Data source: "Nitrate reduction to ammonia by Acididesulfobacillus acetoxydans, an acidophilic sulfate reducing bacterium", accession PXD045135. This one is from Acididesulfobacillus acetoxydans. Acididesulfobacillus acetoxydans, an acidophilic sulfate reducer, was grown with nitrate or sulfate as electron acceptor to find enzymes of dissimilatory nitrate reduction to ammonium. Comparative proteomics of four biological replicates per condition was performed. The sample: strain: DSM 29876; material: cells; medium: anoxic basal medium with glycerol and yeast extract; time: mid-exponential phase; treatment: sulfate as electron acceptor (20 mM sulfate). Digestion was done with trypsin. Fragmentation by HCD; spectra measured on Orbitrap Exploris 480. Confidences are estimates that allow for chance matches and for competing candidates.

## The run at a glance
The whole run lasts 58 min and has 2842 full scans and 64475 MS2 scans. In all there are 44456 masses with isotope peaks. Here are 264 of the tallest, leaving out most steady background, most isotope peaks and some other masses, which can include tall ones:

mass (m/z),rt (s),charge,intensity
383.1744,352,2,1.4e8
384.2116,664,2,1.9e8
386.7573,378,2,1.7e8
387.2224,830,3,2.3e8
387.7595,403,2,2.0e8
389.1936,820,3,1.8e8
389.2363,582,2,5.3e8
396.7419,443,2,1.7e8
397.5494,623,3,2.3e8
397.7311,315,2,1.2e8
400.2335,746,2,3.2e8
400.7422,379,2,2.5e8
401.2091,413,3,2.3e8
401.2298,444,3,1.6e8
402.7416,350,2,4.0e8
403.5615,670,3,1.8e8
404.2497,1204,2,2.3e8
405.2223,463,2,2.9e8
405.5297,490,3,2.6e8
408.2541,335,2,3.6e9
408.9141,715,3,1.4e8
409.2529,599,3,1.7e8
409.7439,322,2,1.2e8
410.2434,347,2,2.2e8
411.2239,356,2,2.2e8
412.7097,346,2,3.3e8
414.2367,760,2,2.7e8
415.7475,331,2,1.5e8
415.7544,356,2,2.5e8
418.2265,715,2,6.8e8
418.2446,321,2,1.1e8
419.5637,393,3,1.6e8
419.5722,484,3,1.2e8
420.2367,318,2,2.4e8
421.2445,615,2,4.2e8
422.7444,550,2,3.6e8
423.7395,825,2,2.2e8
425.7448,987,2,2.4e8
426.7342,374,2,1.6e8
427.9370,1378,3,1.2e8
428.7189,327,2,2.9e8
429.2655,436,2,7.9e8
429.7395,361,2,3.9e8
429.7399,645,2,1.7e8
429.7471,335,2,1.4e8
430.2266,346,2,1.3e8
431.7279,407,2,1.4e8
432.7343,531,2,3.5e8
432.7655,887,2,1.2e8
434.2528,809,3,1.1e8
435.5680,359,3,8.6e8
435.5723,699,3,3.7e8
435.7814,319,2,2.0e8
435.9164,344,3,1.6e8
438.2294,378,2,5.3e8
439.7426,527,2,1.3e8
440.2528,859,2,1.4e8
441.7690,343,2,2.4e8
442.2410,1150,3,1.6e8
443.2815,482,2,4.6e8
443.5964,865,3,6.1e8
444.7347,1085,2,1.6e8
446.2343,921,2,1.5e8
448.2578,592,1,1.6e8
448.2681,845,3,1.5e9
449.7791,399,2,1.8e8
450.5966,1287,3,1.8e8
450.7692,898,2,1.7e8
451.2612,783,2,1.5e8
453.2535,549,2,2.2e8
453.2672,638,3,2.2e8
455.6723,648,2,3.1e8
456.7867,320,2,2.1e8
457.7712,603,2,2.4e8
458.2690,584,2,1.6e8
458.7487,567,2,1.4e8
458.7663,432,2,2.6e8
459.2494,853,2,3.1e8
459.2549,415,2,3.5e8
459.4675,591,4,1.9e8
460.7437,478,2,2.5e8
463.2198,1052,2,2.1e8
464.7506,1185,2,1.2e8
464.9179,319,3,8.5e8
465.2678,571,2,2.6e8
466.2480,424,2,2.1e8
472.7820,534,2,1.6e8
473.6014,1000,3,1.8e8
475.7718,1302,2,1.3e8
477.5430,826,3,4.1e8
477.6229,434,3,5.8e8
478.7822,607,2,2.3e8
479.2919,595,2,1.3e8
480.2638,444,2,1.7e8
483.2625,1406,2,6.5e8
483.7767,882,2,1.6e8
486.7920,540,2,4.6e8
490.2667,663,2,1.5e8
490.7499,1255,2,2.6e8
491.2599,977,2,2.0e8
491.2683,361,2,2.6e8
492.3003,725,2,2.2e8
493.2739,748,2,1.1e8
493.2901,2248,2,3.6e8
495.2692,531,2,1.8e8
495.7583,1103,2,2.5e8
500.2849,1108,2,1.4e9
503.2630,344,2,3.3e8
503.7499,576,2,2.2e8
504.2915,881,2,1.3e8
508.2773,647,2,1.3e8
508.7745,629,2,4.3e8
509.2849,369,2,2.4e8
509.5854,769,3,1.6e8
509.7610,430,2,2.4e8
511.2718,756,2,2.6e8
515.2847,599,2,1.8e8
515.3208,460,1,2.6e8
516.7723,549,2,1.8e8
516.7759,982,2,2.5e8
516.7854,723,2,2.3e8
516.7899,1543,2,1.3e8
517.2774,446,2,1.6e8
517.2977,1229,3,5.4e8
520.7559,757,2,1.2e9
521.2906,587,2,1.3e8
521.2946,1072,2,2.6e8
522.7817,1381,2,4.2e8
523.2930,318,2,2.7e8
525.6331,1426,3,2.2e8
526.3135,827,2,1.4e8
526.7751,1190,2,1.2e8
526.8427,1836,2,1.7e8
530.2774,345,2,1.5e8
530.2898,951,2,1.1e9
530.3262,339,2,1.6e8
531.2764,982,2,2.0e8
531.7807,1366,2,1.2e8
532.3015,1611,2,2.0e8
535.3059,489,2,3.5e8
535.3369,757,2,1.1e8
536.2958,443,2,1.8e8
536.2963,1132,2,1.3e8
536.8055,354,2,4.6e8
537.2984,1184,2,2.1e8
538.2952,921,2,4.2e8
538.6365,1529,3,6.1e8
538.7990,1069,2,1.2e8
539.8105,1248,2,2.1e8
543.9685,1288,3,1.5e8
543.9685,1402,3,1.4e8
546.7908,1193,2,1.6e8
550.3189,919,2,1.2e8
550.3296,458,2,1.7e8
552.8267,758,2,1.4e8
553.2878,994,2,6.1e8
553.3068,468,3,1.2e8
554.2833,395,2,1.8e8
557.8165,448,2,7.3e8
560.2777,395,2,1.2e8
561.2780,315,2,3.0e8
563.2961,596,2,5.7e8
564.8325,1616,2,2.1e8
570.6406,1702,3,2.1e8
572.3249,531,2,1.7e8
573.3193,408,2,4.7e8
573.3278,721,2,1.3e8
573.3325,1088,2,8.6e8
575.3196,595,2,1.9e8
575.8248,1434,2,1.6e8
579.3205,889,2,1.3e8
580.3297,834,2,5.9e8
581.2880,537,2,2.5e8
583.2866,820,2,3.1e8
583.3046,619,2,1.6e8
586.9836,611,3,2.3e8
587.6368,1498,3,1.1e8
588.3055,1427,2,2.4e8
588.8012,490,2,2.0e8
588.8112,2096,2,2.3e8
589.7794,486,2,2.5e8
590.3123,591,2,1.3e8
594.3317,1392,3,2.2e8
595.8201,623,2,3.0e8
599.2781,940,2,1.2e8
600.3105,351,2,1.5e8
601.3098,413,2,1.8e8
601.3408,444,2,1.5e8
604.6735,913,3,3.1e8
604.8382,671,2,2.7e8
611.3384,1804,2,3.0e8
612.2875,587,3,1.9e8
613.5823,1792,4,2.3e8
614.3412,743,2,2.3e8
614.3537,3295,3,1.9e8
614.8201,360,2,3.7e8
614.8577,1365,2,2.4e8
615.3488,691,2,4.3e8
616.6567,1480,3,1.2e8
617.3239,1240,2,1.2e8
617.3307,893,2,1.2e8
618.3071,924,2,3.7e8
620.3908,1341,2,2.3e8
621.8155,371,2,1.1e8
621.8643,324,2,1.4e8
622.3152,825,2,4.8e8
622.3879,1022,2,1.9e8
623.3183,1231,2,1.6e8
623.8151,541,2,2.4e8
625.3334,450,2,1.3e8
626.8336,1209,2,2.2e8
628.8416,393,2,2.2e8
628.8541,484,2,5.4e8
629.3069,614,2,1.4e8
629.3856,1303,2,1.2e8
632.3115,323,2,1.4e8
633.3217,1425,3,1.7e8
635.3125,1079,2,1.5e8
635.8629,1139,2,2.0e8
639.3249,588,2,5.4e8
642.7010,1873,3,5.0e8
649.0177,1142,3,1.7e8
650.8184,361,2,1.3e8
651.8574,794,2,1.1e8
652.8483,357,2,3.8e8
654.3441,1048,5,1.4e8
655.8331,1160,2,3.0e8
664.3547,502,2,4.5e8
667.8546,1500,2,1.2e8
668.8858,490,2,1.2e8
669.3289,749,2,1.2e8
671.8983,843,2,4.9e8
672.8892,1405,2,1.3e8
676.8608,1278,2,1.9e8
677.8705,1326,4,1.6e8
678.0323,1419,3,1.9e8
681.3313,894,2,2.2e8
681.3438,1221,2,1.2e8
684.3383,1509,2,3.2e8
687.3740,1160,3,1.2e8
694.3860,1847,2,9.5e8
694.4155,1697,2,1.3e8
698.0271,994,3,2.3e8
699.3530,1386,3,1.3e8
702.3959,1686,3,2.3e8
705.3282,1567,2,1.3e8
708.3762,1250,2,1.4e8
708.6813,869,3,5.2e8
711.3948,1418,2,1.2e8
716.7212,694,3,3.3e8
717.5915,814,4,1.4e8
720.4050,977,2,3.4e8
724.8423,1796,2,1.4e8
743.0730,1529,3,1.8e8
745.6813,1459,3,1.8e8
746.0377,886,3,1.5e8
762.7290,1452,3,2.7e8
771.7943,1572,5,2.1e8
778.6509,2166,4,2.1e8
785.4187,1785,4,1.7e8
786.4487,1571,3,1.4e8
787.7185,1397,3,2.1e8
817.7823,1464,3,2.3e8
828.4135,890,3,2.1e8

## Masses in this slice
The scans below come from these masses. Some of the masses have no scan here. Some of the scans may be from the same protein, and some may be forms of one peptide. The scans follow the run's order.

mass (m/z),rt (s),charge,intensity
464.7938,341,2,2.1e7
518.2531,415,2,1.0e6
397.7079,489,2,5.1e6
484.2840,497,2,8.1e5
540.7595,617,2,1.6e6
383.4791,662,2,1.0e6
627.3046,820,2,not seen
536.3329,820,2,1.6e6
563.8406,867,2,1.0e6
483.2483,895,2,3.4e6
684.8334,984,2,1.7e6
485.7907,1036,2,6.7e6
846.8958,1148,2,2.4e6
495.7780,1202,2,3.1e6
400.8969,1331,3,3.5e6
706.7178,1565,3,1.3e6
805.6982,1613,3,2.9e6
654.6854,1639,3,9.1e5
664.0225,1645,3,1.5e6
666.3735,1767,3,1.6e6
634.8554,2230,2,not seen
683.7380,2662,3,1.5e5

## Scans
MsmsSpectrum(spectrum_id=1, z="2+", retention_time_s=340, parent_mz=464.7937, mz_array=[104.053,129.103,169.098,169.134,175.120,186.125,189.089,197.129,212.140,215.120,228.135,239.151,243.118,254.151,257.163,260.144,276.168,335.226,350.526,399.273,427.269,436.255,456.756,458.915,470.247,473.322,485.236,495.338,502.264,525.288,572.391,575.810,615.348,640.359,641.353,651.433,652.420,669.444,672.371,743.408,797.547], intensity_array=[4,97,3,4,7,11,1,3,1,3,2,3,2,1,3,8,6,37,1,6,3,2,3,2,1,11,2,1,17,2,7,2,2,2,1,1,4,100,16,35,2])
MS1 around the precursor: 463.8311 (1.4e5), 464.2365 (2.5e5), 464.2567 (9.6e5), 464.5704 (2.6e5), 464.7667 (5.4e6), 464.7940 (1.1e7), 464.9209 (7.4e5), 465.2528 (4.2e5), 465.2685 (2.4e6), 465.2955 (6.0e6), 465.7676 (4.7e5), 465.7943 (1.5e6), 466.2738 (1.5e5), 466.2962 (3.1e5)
Peak annotations:
ion	m/z
y1 +R	175.120
y4 +GLK	473.322
y5 +V	572.391
y6 +P	669.444
y6²⁺	335.226
y7 +K	797.547
y7²⁺	399.273
b2 +MK	260.144
y6-NH3	652.420
b2-NH3	243.118
PV-CO internal	169.134
PV internal	197.129
PVG internal	254.151
immonium M	104.053
Proposed peptide: MKPVGLKR (prob. 99%)
Probable second peptide in the scan: GKAGLPETR, charge 2, m/z 464.77; its peaks: b2 186.125, b3 257.163, y2 276.168, b5 427.269, y4 502.264, y5 615.348, y6 672.371, y7 743.408

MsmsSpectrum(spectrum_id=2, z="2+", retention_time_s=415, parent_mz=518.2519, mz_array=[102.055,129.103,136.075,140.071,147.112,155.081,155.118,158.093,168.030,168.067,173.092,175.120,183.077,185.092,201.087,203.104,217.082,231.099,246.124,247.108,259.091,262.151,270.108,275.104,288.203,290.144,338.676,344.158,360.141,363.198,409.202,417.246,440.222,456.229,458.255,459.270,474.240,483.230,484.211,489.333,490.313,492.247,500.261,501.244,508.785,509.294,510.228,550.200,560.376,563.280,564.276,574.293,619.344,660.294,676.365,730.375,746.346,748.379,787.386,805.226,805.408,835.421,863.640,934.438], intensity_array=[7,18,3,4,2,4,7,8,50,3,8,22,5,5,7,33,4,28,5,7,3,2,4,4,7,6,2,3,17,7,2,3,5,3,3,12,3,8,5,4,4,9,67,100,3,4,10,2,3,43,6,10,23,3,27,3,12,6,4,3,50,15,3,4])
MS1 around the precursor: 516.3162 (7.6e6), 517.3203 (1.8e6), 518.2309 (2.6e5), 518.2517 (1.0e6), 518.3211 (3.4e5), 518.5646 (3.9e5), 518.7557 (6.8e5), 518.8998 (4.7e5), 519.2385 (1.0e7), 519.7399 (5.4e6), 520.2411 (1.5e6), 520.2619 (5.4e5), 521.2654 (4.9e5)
Peak annotations:
ion	m/z
y1 +R	175.120
y2 +S	262.151
y3 +T	363.198
y4 +E	492.247
y5 +A	563.280
y6 +I	676.365
y7 +E	805.408
y8 +E	934.438
b2 +TE	231.099
b3 +E	360.141
y1-NH3	158.093
y7-H2O	787.386
a2	203.104
immonium E	102.055
Proposed peptide: TEEIAETSR (prob. 99%)

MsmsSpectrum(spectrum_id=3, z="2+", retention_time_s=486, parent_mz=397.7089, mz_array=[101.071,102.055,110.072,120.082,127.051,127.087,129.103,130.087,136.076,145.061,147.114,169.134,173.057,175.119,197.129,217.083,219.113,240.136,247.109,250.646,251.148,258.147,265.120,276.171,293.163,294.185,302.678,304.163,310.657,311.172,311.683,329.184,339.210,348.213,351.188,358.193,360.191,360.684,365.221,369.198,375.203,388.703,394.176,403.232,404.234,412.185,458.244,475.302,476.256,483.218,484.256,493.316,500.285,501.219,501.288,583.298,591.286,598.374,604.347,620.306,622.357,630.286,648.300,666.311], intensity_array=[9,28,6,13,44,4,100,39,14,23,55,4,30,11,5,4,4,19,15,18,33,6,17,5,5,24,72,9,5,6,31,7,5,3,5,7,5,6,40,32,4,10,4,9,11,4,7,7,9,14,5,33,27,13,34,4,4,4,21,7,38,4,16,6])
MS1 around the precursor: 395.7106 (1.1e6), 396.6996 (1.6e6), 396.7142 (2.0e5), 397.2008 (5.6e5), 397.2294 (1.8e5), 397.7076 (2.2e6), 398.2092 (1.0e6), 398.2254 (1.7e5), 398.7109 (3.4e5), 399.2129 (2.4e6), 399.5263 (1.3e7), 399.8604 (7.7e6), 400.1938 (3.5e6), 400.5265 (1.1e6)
Peak annotations:
ion	m/z
y1 +K	147.114
y2 +F	294.185
y3 +A	365.221
y4 +K	493.316
y5 +E	622.357
y5²⁺	311.683
b2 +DG	173.057
b6	648.300
y1-H2O	129.103
y1-NH3	130.087
y2-H2O	276.171
y4-H2O	475.302
y5-H2O	604.347
y5-H2O²⁺	302.678
b4-H2O	412.185
b5-H2O	483.218
b6-H2O	630.286
a2	145.061
a6	620.306
precursor-H2O²⁺	388.703
AF internal	219.113
EK-H2O internal	240.136
EK internal	258.147
EKA-H2O internal	311.172
EKA internal	329.184
EKAF internal	476.256
immonium E	102.055
immonium F	120.082
Proposed peptide: DGEKAFK (prob. 95%)

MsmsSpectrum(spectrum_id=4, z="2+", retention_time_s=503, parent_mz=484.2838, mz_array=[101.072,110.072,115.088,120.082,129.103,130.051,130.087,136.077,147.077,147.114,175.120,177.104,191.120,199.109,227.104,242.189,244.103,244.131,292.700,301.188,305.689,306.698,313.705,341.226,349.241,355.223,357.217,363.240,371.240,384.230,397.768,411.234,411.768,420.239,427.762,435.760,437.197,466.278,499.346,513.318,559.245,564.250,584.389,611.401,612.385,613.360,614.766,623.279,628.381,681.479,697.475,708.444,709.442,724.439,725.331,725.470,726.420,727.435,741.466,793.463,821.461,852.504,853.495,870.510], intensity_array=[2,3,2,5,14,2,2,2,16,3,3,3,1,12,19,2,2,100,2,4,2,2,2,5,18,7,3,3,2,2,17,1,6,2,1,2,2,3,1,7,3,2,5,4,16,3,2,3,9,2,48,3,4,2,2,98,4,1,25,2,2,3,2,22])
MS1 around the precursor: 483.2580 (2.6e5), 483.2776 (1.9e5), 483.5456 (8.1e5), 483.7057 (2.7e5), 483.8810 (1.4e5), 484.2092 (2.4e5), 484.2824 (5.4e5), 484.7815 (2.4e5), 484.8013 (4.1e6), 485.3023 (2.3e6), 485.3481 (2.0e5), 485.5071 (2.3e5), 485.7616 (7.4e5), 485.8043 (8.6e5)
Peak annotations:
ion	m/z
y1 +K	147.114
y4 +RPV	499.346
y5 +E	628.381
y6 +I	741.466
y6²⁺	371.240
y7 +E	870.510
y7²⁺	435.760
b2 +PE	227.104
b7	821.461
b7²⁺	411.234
y1-H2O	129.103
y1-NH3	130.087
y5-H2O²⁺	305.689
y6-NH3	724.439
y7-H2O	852.504
y7-NH3	853.495
a2	199.109
a7	793.463
Proposed peptide: PEIERPVK (prob. 95%)

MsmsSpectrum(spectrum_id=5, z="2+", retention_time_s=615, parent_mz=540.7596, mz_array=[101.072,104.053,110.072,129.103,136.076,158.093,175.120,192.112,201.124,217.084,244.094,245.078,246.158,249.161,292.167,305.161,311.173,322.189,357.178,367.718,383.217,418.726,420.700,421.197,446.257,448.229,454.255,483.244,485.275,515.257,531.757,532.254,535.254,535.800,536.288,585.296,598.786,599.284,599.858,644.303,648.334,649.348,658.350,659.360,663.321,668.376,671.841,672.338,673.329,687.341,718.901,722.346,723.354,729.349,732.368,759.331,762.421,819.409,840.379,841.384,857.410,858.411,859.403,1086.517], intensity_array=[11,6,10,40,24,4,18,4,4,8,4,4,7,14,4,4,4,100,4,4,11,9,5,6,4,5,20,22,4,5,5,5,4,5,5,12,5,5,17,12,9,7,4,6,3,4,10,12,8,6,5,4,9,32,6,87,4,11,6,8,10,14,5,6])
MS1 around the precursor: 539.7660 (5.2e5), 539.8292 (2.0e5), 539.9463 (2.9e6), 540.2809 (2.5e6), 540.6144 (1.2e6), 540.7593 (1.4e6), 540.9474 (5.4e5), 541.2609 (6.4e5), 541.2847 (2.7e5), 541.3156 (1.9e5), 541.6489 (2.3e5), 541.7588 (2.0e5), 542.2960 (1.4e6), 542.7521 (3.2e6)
Peak annotations:
ion	m/z
y1 +R	175.120
y2 +F	322.189
y4 +VD	536.288
y7²⁺ +SGR	418.726
y8²⁺ +E	483.244
b2 +DE	245.078
b6	644.303
b7 +D	759.331
y1-NH3	158.093
y2-NH3	305.161
y7-NH3	819.409
a2	217.084
precursor-H2O²⁺	531.757
Proposed peptide: DESGRVDFR (prob. 99%)
Probable second peptide in the scan: LYKQDIQGSMAHAR, charge 3, m/z 539.95; its peaks: y2 246.158, y3 383.217, y4 454.255, y5 585.296, b5 648.334, y7 729.349, y8 857.410

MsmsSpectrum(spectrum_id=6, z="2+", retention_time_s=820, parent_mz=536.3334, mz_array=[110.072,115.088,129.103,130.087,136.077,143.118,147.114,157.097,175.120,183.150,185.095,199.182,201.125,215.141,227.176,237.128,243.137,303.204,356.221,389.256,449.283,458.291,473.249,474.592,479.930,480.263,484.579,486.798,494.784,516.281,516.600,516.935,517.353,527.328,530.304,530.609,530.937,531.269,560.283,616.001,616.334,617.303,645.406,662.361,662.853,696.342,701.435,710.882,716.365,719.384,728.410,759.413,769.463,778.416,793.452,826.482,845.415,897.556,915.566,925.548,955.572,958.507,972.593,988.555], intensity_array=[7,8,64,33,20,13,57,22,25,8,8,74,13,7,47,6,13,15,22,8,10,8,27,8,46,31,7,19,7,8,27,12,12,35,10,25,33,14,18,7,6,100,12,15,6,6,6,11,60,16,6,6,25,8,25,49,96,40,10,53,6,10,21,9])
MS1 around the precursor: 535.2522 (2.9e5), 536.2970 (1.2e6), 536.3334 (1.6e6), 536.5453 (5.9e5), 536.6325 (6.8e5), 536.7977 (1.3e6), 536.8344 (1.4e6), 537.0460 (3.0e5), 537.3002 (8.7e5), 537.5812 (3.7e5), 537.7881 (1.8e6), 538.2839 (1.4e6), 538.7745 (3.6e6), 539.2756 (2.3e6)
Peak annotations:
ion	m/z
y1 +K	147.114
y3 +GV	303.204
y6 +RIE	701.435
y8 +TI	915.566
y8²⁺	458.291
y9 +G	972.593
y9²⁺	486.798
b2 +VG	157.097
b5 +TIR	527.328
b7 +IE	769.463
b8 +G	826.482
b9 +V	925.548
y1-NH3	130.087
y8-H2O	897.556
y8-H2O²⁺	449.283
y9-NH3	955.572
a2	129.103
Proposed peptide: VGTIRIEGVK (prob. 99%)

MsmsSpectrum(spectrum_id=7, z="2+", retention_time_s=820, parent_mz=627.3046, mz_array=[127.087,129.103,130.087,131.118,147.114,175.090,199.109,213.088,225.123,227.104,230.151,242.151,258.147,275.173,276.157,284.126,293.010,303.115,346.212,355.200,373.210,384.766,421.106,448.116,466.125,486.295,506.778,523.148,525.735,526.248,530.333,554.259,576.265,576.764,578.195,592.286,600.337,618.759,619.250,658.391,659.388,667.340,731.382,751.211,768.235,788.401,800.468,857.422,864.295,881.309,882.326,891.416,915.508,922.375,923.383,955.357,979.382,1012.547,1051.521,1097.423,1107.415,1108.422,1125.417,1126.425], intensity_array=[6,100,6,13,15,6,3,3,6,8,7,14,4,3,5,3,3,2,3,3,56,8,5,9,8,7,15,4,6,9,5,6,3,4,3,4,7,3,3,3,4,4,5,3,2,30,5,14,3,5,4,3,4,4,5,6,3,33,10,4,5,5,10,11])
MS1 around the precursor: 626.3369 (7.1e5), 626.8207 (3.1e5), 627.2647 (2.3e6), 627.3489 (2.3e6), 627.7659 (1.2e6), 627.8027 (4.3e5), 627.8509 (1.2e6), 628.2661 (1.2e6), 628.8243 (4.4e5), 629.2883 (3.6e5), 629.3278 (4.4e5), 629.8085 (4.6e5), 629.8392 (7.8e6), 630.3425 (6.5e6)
Peak annotations:
ion	m/z
y1 +K	147.114
y3 +AG	275.173
y6 +LRD	659.388
y10	1051.521
b10²⁺	525.735
y1-H2O	129.103
y1-NH3	130.087
y3-NH3	258.147
a2	175.090
Proposed peptide: AMGGYDLRDAGK (prob. 90%)
Probable second peptide in the scan: IQPDAAQAIAQK, charge 2, m/z 627.35; its peaks: b2 242.151, y3 346.212, y5 530.333, y6 658.391, y8 800.468, y10 1012.547

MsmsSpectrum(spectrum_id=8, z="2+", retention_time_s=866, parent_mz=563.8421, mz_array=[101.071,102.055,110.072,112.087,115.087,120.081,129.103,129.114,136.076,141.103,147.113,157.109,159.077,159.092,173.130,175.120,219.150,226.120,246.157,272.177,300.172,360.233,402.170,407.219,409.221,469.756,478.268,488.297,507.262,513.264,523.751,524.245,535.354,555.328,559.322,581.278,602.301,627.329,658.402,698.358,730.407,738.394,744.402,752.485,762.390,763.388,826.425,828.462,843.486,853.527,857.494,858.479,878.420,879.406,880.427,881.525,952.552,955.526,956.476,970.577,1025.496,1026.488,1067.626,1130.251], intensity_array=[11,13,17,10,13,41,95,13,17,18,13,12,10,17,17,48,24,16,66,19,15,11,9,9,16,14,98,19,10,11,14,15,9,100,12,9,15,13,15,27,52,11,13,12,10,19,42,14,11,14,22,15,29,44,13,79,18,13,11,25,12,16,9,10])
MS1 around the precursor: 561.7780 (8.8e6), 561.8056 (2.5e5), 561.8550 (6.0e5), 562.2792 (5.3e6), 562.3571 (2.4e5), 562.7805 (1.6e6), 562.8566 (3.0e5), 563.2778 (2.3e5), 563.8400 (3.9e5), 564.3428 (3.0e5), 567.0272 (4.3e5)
Peak annotations:
ion	m/z
y1 +R	175.120
y2 +A	246.157
y5 +LAE	559.322
y8 +AGG	744.402
y9 +L	857.494
y10 +L	970.577
b8	752.485
b9 +E	881.525
b10 +A	952.552
y1-H2O	157.109
a1	129.114
a9	853.527
precursor-NH3²⁺	555.328
immonium E	102.055
immonium R-NH3	112.087
Proposed peptide: RLLAGGLAEAR (prob. 99%)

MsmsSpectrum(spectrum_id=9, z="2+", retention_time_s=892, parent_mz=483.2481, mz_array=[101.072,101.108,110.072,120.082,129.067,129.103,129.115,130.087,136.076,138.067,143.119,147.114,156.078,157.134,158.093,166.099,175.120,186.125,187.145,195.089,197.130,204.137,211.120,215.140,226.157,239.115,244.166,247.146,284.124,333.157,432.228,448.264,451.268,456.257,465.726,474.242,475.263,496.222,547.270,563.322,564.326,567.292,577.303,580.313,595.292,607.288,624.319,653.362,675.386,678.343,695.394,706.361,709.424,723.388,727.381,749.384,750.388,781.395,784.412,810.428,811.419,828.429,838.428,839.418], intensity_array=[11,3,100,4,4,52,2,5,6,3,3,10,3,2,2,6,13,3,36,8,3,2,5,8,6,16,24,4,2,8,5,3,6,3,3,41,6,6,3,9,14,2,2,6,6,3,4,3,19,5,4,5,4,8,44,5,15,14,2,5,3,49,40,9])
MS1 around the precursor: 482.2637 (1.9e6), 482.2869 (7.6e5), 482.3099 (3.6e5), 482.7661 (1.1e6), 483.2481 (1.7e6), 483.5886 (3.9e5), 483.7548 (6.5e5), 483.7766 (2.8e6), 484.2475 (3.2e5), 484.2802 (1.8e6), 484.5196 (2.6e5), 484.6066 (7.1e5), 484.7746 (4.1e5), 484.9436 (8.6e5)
Peak annotations:
ion	m/z
y1 +R	175.120
y3 +YL	451.268
y4 +E	580.313
y5 +F	727.381
y6 +T	828.429
b2 +HT	239.115
y1-NH3	158.093
a2	211.120
precursor-H2O²⁺	474.242
immonium H	110.072
immonium F	120.082
immonium R	129.115
immonium Y	136.076
Proposed peptide: HTFEYLR (prob. 99%)

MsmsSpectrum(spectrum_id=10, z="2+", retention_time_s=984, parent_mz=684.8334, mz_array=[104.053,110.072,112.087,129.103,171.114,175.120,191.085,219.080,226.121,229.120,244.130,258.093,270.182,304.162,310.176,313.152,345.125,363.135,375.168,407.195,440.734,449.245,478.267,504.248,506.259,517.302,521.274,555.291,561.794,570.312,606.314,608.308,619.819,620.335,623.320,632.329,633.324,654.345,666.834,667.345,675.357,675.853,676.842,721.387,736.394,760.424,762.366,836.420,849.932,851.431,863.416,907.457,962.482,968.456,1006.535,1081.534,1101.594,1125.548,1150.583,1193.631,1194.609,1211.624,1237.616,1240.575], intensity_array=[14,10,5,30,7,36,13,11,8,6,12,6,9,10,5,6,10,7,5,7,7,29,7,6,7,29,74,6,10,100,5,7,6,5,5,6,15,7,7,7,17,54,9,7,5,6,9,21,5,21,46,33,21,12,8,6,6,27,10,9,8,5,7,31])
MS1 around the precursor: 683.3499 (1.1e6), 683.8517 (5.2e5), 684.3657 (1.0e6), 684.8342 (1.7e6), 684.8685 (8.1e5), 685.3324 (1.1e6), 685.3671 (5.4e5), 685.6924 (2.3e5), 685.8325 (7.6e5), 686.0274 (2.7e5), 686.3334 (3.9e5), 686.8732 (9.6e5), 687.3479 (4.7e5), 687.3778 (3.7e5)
Peak annotations:
ion	m/z
y2 +YK	310.176
y4 +PN	521.274
y5 +V	620.335
y6 +T	721.387
y7 +D	836.420
y8 +A	907.457
y9 +V	1006.535
y11 +GS	1150.583
y12 +S	1237.616
b2 +MS	219.080
b4 +GS	363.135
y1-H2O	129.103
y3-NH3	407.195
y4-NH3	504.248
b3-H2O	258.093
b4-H2O	345.125
a2	191.085
GSV-H2O internal	226.121
GSV internal	244.130
PNY internal	375.168
immonium M	104.053
Proposed peptide: MSGSVADTVPNYK (prob. 99%)

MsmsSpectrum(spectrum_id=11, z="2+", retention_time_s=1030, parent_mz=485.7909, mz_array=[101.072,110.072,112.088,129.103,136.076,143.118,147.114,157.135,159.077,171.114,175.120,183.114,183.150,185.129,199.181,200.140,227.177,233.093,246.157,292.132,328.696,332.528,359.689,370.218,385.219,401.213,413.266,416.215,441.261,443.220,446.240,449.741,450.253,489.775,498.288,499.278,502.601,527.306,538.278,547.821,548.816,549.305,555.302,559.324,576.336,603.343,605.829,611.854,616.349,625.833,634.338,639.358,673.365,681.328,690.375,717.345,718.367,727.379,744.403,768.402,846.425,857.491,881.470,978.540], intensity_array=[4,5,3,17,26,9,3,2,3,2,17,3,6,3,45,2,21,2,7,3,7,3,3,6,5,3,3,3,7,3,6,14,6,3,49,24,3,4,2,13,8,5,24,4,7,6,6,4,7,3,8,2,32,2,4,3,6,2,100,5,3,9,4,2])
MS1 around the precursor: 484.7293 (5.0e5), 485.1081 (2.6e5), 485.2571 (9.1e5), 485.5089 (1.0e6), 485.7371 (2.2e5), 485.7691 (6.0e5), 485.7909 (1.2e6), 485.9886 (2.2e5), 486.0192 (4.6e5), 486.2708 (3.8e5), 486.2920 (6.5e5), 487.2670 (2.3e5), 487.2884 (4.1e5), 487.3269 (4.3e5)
Against scan 8, this peptide measures about 156.10 Da lighter. Recurring here: scan 8's y1, y2, y5, y8 and y9.
Peak annotations:
ion	m/z
y1 +R	175.120
y2 +A	246.157
y4 +AE	446.240
y5 +L	559.324
y6 +G	616.349
y7 +G	673.365
y8 +A	744.403
y9 +L	857.491
b2 +LL	227.177
y8-NH3	727.379
a2	199.181
GL-CO internal	143.118
LA-CO internal	157.135
GL internal	171.114
LA internal	185.129
immonium R-NH3	112.088
Proposed peptide: LLAGGLAEAR (prob. 99%)
Probable second peptide in the scan: RVGGANYQVPIEVRPER, charge 4, m/z 485.77; its peaks: b5 441.261, b6 555.302, b7 718.367, b8 846.425

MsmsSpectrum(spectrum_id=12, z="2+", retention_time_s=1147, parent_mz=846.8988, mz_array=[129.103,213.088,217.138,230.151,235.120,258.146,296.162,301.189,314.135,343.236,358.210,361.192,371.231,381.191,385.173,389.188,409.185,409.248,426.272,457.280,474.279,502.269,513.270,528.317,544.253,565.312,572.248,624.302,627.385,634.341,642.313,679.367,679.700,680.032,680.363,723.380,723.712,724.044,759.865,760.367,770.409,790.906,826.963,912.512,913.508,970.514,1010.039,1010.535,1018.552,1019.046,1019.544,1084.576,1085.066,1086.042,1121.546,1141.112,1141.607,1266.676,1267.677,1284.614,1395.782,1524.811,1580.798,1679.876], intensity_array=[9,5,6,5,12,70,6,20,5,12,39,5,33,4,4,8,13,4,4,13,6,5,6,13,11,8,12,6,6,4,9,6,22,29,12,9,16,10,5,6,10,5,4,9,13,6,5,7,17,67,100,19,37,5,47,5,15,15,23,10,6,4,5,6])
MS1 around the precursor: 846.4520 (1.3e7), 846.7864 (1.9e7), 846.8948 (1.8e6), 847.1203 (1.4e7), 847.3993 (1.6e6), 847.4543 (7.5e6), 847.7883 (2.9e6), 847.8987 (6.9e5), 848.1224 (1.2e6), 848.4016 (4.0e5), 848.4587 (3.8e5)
Peak annotations:
ion	m/z
y5	565.312
y11	1121.546
y12 +Y	1284.614
y14²⁺ +PH	759.865
b4	409.185
b5 +Y	572.248
a4	381.191
a5	544.253
y14²⁺ 13C	760.367
Proposed peptide: SSPHYPAAAMDGYAVR (prob. 90%)
Probable second peptide in the scan: SGIIMPDTAKEKPQEGEVVAVGPGK, charge 3, m/z 846.45; its peaks: b3 258.146, y3 301.189, y4 358.210, b4 371.231, y5 457.280, b5 502.269, y6 528.317, y7 627.385, y13 1266.676

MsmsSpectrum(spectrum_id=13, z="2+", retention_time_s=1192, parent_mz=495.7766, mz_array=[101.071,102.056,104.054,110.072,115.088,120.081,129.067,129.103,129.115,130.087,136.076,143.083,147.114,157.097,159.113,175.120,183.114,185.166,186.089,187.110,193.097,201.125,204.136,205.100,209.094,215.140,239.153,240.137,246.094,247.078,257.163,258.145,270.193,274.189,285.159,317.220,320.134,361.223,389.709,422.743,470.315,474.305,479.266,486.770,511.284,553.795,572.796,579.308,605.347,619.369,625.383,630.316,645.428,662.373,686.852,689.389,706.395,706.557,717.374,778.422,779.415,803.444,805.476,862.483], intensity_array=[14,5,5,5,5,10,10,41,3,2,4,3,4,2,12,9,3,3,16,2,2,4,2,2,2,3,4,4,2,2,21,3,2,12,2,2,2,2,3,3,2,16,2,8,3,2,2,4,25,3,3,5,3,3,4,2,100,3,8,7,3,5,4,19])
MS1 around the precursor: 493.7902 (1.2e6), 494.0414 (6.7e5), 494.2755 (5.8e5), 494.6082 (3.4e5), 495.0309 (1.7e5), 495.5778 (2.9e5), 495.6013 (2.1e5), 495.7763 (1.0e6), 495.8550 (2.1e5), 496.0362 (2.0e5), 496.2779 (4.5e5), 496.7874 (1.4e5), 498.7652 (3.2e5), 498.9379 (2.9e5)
Peak annotations:
ion	m/z
y1 +R	175.120
y2 +V	274.189
y4 +SL	474.305
y5 +M	605.347
y6 +T	706.395
y7 +V	805.476
y8 +G	862.483
b2 +GA	129.067
b3 +G	186.089
b4 +V	285.159
b8	717.374
y2-NH3	257.163
y8-H2O²⁺	422.743
a2	101.071
precursor-H2O²⁺	486.770
GV-CO internal	129.103
GV internal	157.097
VT-H2O internal	183.114
VT internal	201.125
GVT-H2O internal	240.137
GVT internal	258.145
immonium M	104.054
immonium R	129.115
Proposed peptide: GAGVTMSLVR (prob. 99%)

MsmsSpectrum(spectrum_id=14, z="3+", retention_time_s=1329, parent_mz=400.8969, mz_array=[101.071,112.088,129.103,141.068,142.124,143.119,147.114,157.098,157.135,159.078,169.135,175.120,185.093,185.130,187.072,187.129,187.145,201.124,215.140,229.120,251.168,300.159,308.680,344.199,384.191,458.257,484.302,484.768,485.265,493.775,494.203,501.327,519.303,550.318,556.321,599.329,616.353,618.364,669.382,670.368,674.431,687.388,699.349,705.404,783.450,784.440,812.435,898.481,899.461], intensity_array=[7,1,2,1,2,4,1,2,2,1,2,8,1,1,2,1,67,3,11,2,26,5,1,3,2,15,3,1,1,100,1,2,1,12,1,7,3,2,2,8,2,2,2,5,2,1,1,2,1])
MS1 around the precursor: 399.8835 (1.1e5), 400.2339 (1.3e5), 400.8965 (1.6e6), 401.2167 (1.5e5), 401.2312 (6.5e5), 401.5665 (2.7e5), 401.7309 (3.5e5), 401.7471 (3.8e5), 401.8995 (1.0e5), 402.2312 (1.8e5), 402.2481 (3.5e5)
Peak annotations:
ion	m/z
y1 +R	175.120
y4 +GRL	501.327
y4²⁺	251.168
y5 +D	616.353
y5²⁺	308.680
y6 +A	687.388
y6²⁺	344.199
y8²⁺ +DL	458.257
y9²⁺ +A	493.775
y10²⁺ +L	550.318
b2 +TL	215.140
y4-NH3	484.302
y5-NH3	599.329
y6-H2O	669.382
y6-NH3	670.368
y7-NH3	783.450
y8-NH3	898.481
y9-H2O²⁺	484.768
y9-NH3²⁺	485.265
a2	187.145
LA-CO internal	157.135
AD-CO internal	159.078
LA internal	185.130
AD internal	187.072
DL-CO internal	201.124
DL internal	229.120
LAD internal	300.159
immonium R-NH3	112.088
Proposed peptide: TLADLADGRLR (prob. 99%)

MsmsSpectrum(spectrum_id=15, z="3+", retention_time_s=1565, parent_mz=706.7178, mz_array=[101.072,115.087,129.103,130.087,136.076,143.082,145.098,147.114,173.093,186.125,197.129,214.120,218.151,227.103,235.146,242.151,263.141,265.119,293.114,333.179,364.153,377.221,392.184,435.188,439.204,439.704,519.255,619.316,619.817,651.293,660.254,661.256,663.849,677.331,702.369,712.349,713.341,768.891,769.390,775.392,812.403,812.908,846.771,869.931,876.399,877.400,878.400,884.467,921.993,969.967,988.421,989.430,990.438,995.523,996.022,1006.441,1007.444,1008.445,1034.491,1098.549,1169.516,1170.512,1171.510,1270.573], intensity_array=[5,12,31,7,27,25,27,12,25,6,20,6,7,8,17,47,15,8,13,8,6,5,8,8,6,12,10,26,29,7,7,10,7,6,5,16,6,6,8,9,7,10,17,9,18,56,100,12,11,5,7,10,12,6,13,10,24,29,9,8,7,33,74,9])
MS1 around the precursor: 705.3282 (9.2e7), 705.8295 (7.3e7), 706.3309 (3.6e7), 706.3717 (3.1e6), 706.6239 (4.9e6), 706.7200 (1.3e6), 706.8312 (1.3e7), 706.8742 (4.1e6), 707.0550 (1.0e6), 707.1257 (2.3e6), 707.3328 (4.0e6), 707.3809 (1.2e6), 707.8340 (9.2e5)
Peak annotations:
ion	m/z
y16²⁺	921.993
y17²⁺ +F	995.523
immonium Q	101.072
y17²⁺ 13C	996.022
Proposed peptide: KFADISELKEQLAQDARR (prob. 60%); alternatively none of these (prob. 40%)

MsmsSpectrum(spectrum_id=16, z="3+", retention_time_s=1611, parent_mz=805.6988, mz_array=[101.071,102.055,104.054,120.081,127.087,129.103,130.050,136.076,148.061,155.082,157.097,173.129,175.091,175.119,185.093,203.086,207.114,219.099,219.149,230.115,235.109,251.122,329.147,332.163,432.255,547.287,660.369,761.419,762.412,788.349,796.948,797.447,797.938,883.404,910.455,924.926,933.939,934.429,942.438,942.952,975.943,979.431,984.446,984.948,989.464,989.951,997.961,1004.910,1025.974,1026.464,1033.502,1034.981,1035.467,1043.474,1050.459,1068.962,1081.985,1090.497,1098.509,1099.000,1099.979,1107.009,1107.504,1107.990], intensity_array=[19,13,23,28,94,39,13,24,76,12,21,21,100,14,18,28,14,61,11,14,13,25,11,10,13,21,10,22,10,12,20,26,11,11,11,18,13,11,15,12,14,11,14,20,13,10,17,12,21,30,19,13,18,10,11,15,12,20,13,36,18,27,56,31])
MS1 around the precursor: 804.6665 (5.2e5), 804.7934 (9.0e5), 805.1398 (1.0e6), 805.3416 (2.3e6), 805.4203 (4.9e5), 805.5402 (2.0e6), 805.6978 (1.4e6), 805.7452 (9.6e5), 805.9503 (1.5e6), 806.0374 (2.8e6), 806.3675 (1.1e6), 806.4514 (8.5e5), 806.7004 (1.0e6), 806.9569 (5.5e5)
Peak annotations:
ion	m/z
y1 +E	148.061
y2 +A	219.099
y8	788.349
y21²⁺	1107.009
b2 +AM	203.086
b9	979.431
b10 +A	1050.459
b11 +G	1107.504
b19²⁺	984.446
b20²⁺ +T	1034.981
b21²⁺ +Q	1099.000
y1-H2O	130.050
y3-H2O	329.147
y21-NH3²⁺	1098.509
b19-NH3²⁺	975.943
b20-H2O²⁺	1025.974
b20-NH3²⁺	1026.464
b21-NH3²⁺	1090.497
a2	175.091
GP-CO internal	127.087
GP internal	155.082
TQ internal	230.115
immonium Q	101.071
immonium E	102.055
immonium M	104.054
immonium F	120.081
immonium Y	136.076
b19²⁺ 13C	984.948
Proposed peptide: AMGGYDLRDAGKFMNGPGETQAE (prob. 90%)

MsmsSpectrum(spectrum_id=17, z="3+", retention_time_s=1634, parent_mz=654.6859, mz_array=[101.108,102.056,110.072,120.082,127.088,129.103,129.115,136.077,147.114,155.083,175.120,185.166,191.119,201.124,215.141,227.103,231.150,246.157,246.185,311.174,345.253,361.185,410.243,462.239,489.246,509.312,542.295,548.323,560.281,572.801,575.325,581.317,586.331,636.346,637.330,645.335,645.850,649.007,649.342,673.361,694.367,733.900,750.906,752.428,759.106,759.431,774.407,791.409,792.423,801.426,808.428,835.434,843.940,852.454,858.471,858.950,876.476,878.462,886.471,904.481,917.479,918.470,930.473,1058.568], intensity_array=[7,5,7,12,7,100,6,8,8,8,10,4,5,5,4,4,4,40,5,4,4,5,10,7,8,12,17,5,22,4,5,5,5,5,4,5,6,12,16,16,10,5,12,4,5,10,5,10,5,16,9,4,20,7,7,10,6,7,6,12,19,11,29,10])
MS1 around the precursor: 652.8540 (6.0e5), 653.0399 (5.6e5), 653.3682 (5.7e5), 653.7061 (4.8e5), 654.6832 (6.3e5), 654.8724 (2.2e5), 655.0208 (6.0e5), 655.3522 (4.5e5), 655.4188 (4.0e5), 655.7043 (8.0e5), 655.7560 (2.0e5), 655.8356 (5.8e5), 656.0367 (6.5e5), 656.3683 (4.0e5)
Peak annotations:
ion	m/z
y1 +R	175.120
y2 +A	246.157
y3 +D	361.185
y4 +Q	489.246
y5 +A	560.281
y6 +L	673.361
y7 +Q	801.426
y8 +E	930.473
y9 +K	1058.568
y10²⁺ +L	586.331
y12²⁺ +SE	694.367
y13²⁺ +I	750.906
y14²⁺ +D	808.428
y15²⁺ +A	843.940
y16²⁺ +F	917.479
b4	462.239
b5 +I	575.325
b7 +SE	791.409
b8 +L	904.481
b10²⁺ +KE	581.317
b11²⁺ +Q	645.335
b15²⁺	858.950
y15-NH3²⁺	835.434
b8-H2O	886.471
b10-NH3²⁺	572.801
b11-H2O²⁺	636.346
b14-H2O²⁺	792.423
a1	101.108
precursor-NH3³⁺	649.007
IS internal	201.124
immonium E	102.056
immonium F	120.082
immonium R	129.115
precursor-NH3³⁺ 13C	649.342
Proposed peptide: KFADISELKEQLAQDAR (prob. 99%)

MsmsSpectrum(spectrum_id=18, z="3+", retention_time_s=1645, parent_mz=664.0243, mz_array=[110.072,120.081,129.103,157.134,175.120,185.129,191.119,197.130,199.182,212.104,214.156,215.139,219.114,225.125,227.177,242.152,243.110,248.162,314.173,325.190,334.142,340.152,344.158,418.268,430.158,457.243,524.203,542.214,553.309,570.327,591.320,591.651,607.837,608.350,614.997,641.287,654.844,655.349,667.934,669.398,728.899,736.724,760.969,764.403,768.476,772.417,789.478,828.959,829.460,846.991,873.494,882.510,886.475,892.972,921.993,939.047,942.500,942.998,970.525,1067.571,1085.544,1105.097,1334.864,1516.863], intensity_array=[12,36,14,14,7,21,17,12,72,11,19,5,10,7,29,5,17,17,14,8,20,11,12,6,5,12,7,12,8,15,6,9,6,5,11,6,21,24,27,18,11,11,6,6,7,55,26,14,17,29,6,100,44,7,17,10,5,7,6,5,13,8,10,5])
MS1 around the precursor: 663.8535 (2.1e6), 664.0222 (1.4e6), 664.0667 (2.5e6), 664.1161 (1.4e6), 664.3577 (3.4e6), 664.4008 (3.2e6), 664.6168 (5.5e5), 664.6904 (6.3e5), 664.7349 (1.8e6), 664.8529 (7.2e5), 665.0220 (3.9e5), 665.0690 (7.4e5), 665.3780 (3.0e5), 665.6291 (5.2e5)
Peak annotations:
ion	m/z
y1 +R	175.120
y7	829.460
y10²⁺ +KEQ	607.837
y12²⁺ +EL	728.899
y13²⁺ +S	772.417
y14²⁺ +I	828.959
y15²⁺ +D	886.475
y15³⁺	591.320
y16²⁺ +A	921.993
y16³⁺	614.997
b2 +FA	219.114
b3 +D	334.142
y5-H2O²⁺	314.173
a2	191.119
immonium F	120.081
y15³⁺ 13C	591.651
Proposed peptide: FADISELKEQLAQDARR (prob. 99%)
Probable second peptide in the scan: QLDSDVVLLTHS, charge 2, m/z 663.85; its peaks: b2 242.152, y2 243.110, y3 344.158, y4 457.243, y5 570.327, y6 669.398, y9 970.525

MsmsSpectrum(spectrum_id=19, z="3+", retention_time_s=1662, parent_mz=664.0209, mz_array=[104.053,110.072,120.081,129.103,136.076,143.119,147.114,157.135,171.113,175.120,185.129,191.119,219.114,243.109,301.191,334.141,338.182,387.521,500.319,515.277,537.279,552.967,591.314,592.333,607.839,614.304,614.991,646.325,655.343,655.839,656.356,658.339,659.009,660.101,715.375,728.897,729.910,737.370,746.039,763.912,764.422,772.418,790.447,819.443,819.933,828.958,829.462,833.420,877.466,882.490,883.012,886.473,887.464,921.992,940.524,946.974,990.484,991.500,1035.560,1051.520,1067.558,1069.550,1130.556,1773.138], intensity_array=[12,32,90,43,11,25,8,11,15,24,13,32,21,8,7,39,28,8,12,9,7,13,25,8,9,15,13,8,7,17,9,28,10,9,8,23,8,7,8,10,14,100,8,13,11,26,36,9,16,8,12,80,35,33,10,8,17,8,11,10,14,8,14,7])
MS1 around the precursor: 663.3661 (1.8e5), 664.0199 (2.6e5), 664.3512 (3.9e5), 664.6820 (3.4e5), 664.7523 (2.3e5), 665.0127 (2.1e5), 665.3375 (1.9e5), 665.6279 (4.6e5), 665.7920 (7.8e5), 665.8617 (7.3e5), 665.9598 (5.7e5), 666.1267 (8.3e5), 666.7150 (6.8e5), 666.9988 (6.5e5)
Same precursor as scan 18 and at about the same time. Recurring here: that scan's y7, y10²⁺, y12²⁺, y13²⁺, y14²⁺, y15²⁺, y15³⁺ and y16²⁺.
Peak annotations:
ion	m/z
y1 +R	175.120
y7	829.462
y10²⁺ +KEQ	607.839
y12²⁺ +EL	728.897
y13²⁺ +S	772.418
y14²⁺ +I	828.958
y15²⁺ +D	886.473
y15³⁺	591.314
y16²⁺ +A	921.992
b2 +FA	219.114
b3 +D	334.141
y9-NH3	1069.550
y13-NH3²⁺	763.912
y15-H2O²⁺	877.466
b8-NH3	887.464
a2	191.119
precursor-NH3³⁺	658.339
LA-CO internal	157.135
LA internal	185.129
immonium F	120.081
Proposed peptide: FADISELKEQLAQDARR (prob. 99%)

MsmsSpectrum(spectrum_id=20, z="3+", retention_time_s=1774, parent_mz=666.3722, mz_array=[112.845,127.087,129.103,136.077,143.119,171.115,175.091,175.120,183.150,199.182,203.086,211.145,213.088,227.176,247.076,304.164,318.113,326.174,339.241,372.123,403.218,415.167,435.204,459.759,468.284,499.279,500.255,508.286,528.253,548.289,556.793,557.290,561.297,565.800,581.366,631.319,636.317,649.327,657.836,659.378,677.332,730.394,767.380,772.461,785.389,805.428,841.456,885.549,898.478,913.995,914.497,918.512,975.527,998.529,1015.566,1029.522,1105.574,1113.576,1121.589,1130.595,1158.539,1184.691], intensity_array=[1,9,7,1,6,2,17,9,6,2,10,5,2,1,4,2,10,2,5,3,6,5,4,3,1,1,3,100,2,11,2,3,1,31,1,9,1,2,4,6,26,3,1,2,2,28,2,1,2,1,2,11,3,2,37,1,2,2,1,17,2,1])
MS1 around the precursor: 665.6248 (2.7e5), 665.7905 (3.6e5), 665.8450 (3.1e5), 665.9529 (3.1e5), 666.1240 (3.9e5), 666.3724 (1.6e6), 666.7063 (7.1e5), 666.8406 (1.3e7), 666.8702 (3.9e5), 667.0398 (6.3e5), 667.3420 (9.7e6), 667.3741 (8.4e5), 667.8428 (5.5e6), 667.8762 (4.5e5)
Peak annotations:
ion	m/z
y1 +R	175.120
y5	659.378
y6 +L	772.461
y7 +L	885.549
y10 +GEI	1184.691
y16²⁺	913.995
b2 +AV	171.115
a2	143.119
y16²⁺ 13C	914.497
Proposed peptide: AVGEDIVEGEILLPIHHR (prob. 90%)
Probable second peptide in the scan: AMDPLKELMER, charge 2, m/z 666.84; its peaks: b2 203.086, y2 304.164, b3 318.113, b4 415.167, y3 435.204, b5 528.253, y4 548.289, y5 677.332, b7 785.389, y6 805.428, b8 898.478, y7 918.512, y8 1015.566, b9 1029.522, y9 1130.595

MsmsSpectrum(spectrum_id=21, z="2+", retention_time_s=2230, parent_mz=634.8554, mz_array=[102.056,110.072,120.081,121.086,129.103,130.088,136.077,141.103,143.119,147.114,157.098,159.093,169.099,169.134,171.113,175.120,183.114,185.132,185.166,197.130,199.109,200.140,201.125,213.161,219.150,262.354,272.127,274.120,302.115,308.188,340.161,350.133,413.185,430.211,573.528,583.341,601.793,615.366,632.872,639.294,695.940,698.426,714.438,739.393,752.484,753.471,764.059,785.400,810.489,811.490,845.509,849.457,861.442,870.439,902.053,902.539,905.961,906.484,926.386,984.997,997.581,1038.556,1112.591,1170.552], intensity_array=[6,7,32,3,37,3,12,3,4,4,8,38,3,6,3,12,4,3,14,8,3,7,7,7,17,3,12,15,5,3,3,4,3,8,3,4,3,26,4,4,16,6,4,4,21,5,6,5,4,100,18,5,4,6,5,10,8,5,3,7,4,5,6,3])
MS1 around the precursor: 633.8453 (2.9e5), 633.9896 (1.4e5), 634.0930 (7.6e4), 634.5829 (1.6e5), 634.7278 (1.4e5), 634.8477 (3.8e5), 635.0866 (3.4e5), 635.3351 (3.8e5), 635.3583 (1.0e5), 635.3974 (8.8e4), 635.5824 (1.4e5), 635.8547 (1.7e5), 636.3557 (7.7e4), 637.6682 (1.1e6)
Peak annotations:
ion	m/z
y1 +R	175.120
y5	615.366
y5²⁺	308.188
y6 +V	714.438
y7 +P	811.490
y8 +W	997.581
y9 +D	1112.591
b2 +GV	157.098
b3 +D	272.127
a2	129.103
PV-CO internal	169.134
VL-CO internal	185.166
PV internal	197.130
VL internal	213.161
DW-CO internal	274.120
DW internal	302.115
immonium W	159.093
Proposed peptide: GVDWPVPVLMR (prob. 90%)

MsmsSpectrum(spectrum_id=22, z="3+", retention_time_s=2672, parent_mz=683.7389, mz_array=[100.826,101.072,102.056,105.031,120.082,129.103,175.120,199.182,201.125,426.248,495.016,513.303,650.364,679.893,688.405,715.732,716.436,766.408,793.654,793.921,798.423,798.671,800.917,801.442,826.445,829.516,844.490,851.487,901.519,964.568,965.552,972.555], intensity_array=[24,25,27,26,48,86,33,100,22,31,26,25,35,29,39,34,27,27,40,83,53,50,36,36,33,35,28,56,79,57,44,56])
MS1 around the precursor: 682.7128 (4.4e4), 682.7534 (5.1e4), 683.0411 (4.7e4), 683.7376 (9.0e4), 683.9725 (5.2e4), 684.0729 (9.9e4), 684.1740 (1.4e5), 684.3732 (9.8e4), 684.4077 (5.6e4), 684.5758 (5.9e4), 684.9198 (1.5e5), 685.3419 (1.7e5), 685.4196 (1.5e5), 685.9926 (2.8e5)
Peak annotations:
ion	m/z
y1 +R	175.120
y6	688.405
y8 +GV	844.490
y9 +G	901.519
y10 +A	972.555
b8	851.487
b8²⁺	426.248
b9 +L	964.568
immonium Q	101.072
immonium E	102.056
Proposed peptide: LRPQDLGALLAGGVTELAVR (prob. 90%)

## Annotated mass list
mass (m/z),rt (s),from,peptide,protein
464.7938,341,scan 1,MKPVGLKR,Amino acid/polyamine transporter I (A0A8S0WEU2)
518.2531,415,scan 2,TEEIAETSR,Amino acid/polyamine transporter I (A0A8S0WEU2)
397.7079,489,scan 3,DGEKAFK,"Branched-chain amino acid ABC transporter, branched chain amino acid-binding protein (A0A8S0X2Q5)"
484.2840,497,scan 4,PEIERPVK,Amino acid/polyamine transporter I (A0A8S0WEU2)
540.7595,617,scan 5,DESGRVDFR,asnS
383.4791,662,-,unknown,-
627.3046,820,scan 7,AMGGYDLRDAGK,Molybdopterin molybdenumtransferase (A0A8S0W7T0)
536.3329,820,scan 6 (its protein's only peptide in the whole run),VGTIRIEGVK,"Bacterial regulatory s, gntR protein (A0A8S0Y3P3) (rests on one peptide)"
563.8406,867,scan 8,RLLAGGLAEAR,Riboflavin biosynthesis protein (A0A8S0WQC4)
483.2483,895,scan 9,HTFEYLR,asnS
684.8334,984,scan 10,MSGSVADTVPNYK,PIN domain protein (A0A8S0XV71)
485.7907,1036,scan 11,LLAGGLAEAR,Riboflavin biosynthesis protein (A0A8S0WQC4)
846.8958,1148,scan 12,SSPHYPAAAMDGYAVR,Molybdopterin molybdenumtransferase (A0A8S0W7T0)
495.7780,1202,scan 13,GAGVTMSLVR,Molybdopterin molybdenumtransferase (A0A8S0W7T0)
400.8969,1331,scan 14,TLADLADGRLR,Molybdopterin molybdenumtransferase (A0A8S0W7T0)
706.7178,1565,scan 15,KFADISELKEQLAQDARR (uncertain),"Riboflavin biosynthesis protein (A0A8S0WQC4), if the peptide is right"
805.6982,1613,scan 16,AMGGYDLRDAGKFMNGPGETQAE,Molybdopterin molybdenumtransferase (A0A8S0W7T0)
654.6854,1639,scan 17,KFADISELKEQLAQDAR,Riboflavin biosynthesis protein (A0A8S0WQC4)
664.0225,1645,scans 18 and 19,FADISELKEQLAQDARR,Riboflavin biosynthesis protein (A0A8S0WQC4)
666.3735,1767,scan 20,AVGEDIVEGEILLPIHHR,Molybdopterin molybdenumtransferase (A0A8S0W7T0)
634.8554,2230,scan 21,GVDWPVPVLMR,"Branched-chain amino acid ABC transporter, branched chain amino acid-binding protein (A0A8S0X2Q5)"
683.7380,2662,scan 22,LRPQDLGALLAGGVTELAVR,Molybdopterin molybdenumtransferase (A0A8S0W7T0)

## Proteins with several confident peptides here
- Scans 1, 2 and 4: 3 peptides of Amino acid/polyamine transporter I (DEACI_1035, A0A8S0WEU2). These scans cover residues 1-8, 390-397 and 509-517 of its 524 residues.
- Scans 3 and 21: 2 peptides of Branched-chain amino acid ABC transporter, branched chain amino acid-binding protein (DEACI_0032, A0A8S0X2Q5). These scans cover residues 195-201 and 384-394 of its 409 residues.
- Scans 5 and 9: 2 peptides of Asparagine--tRNA ligase (asnS, A0A8S0VW59). These scans cover residues 113-119 and 187-195 of its 463 residues.
- Scans 7, 12, 13, 14, 16, 20 and 22: 7 peptides of Molybdopterin molybdenumtransferase (DEACI_1417, A0A8S0W7T0). These scans cover residues 53-68, 133-170, 362-371, 504-514 and 621-643 of its 643 residues.
- Scans 8, 11, 17, 18 and 19: 4 peptides of Riboflavin biosynthesis protein (DEACI_0963, A0A8S0WQC4). These scans cover residues 30-40 and 281-298 of its 311 residues. Scan 15 may belong here too.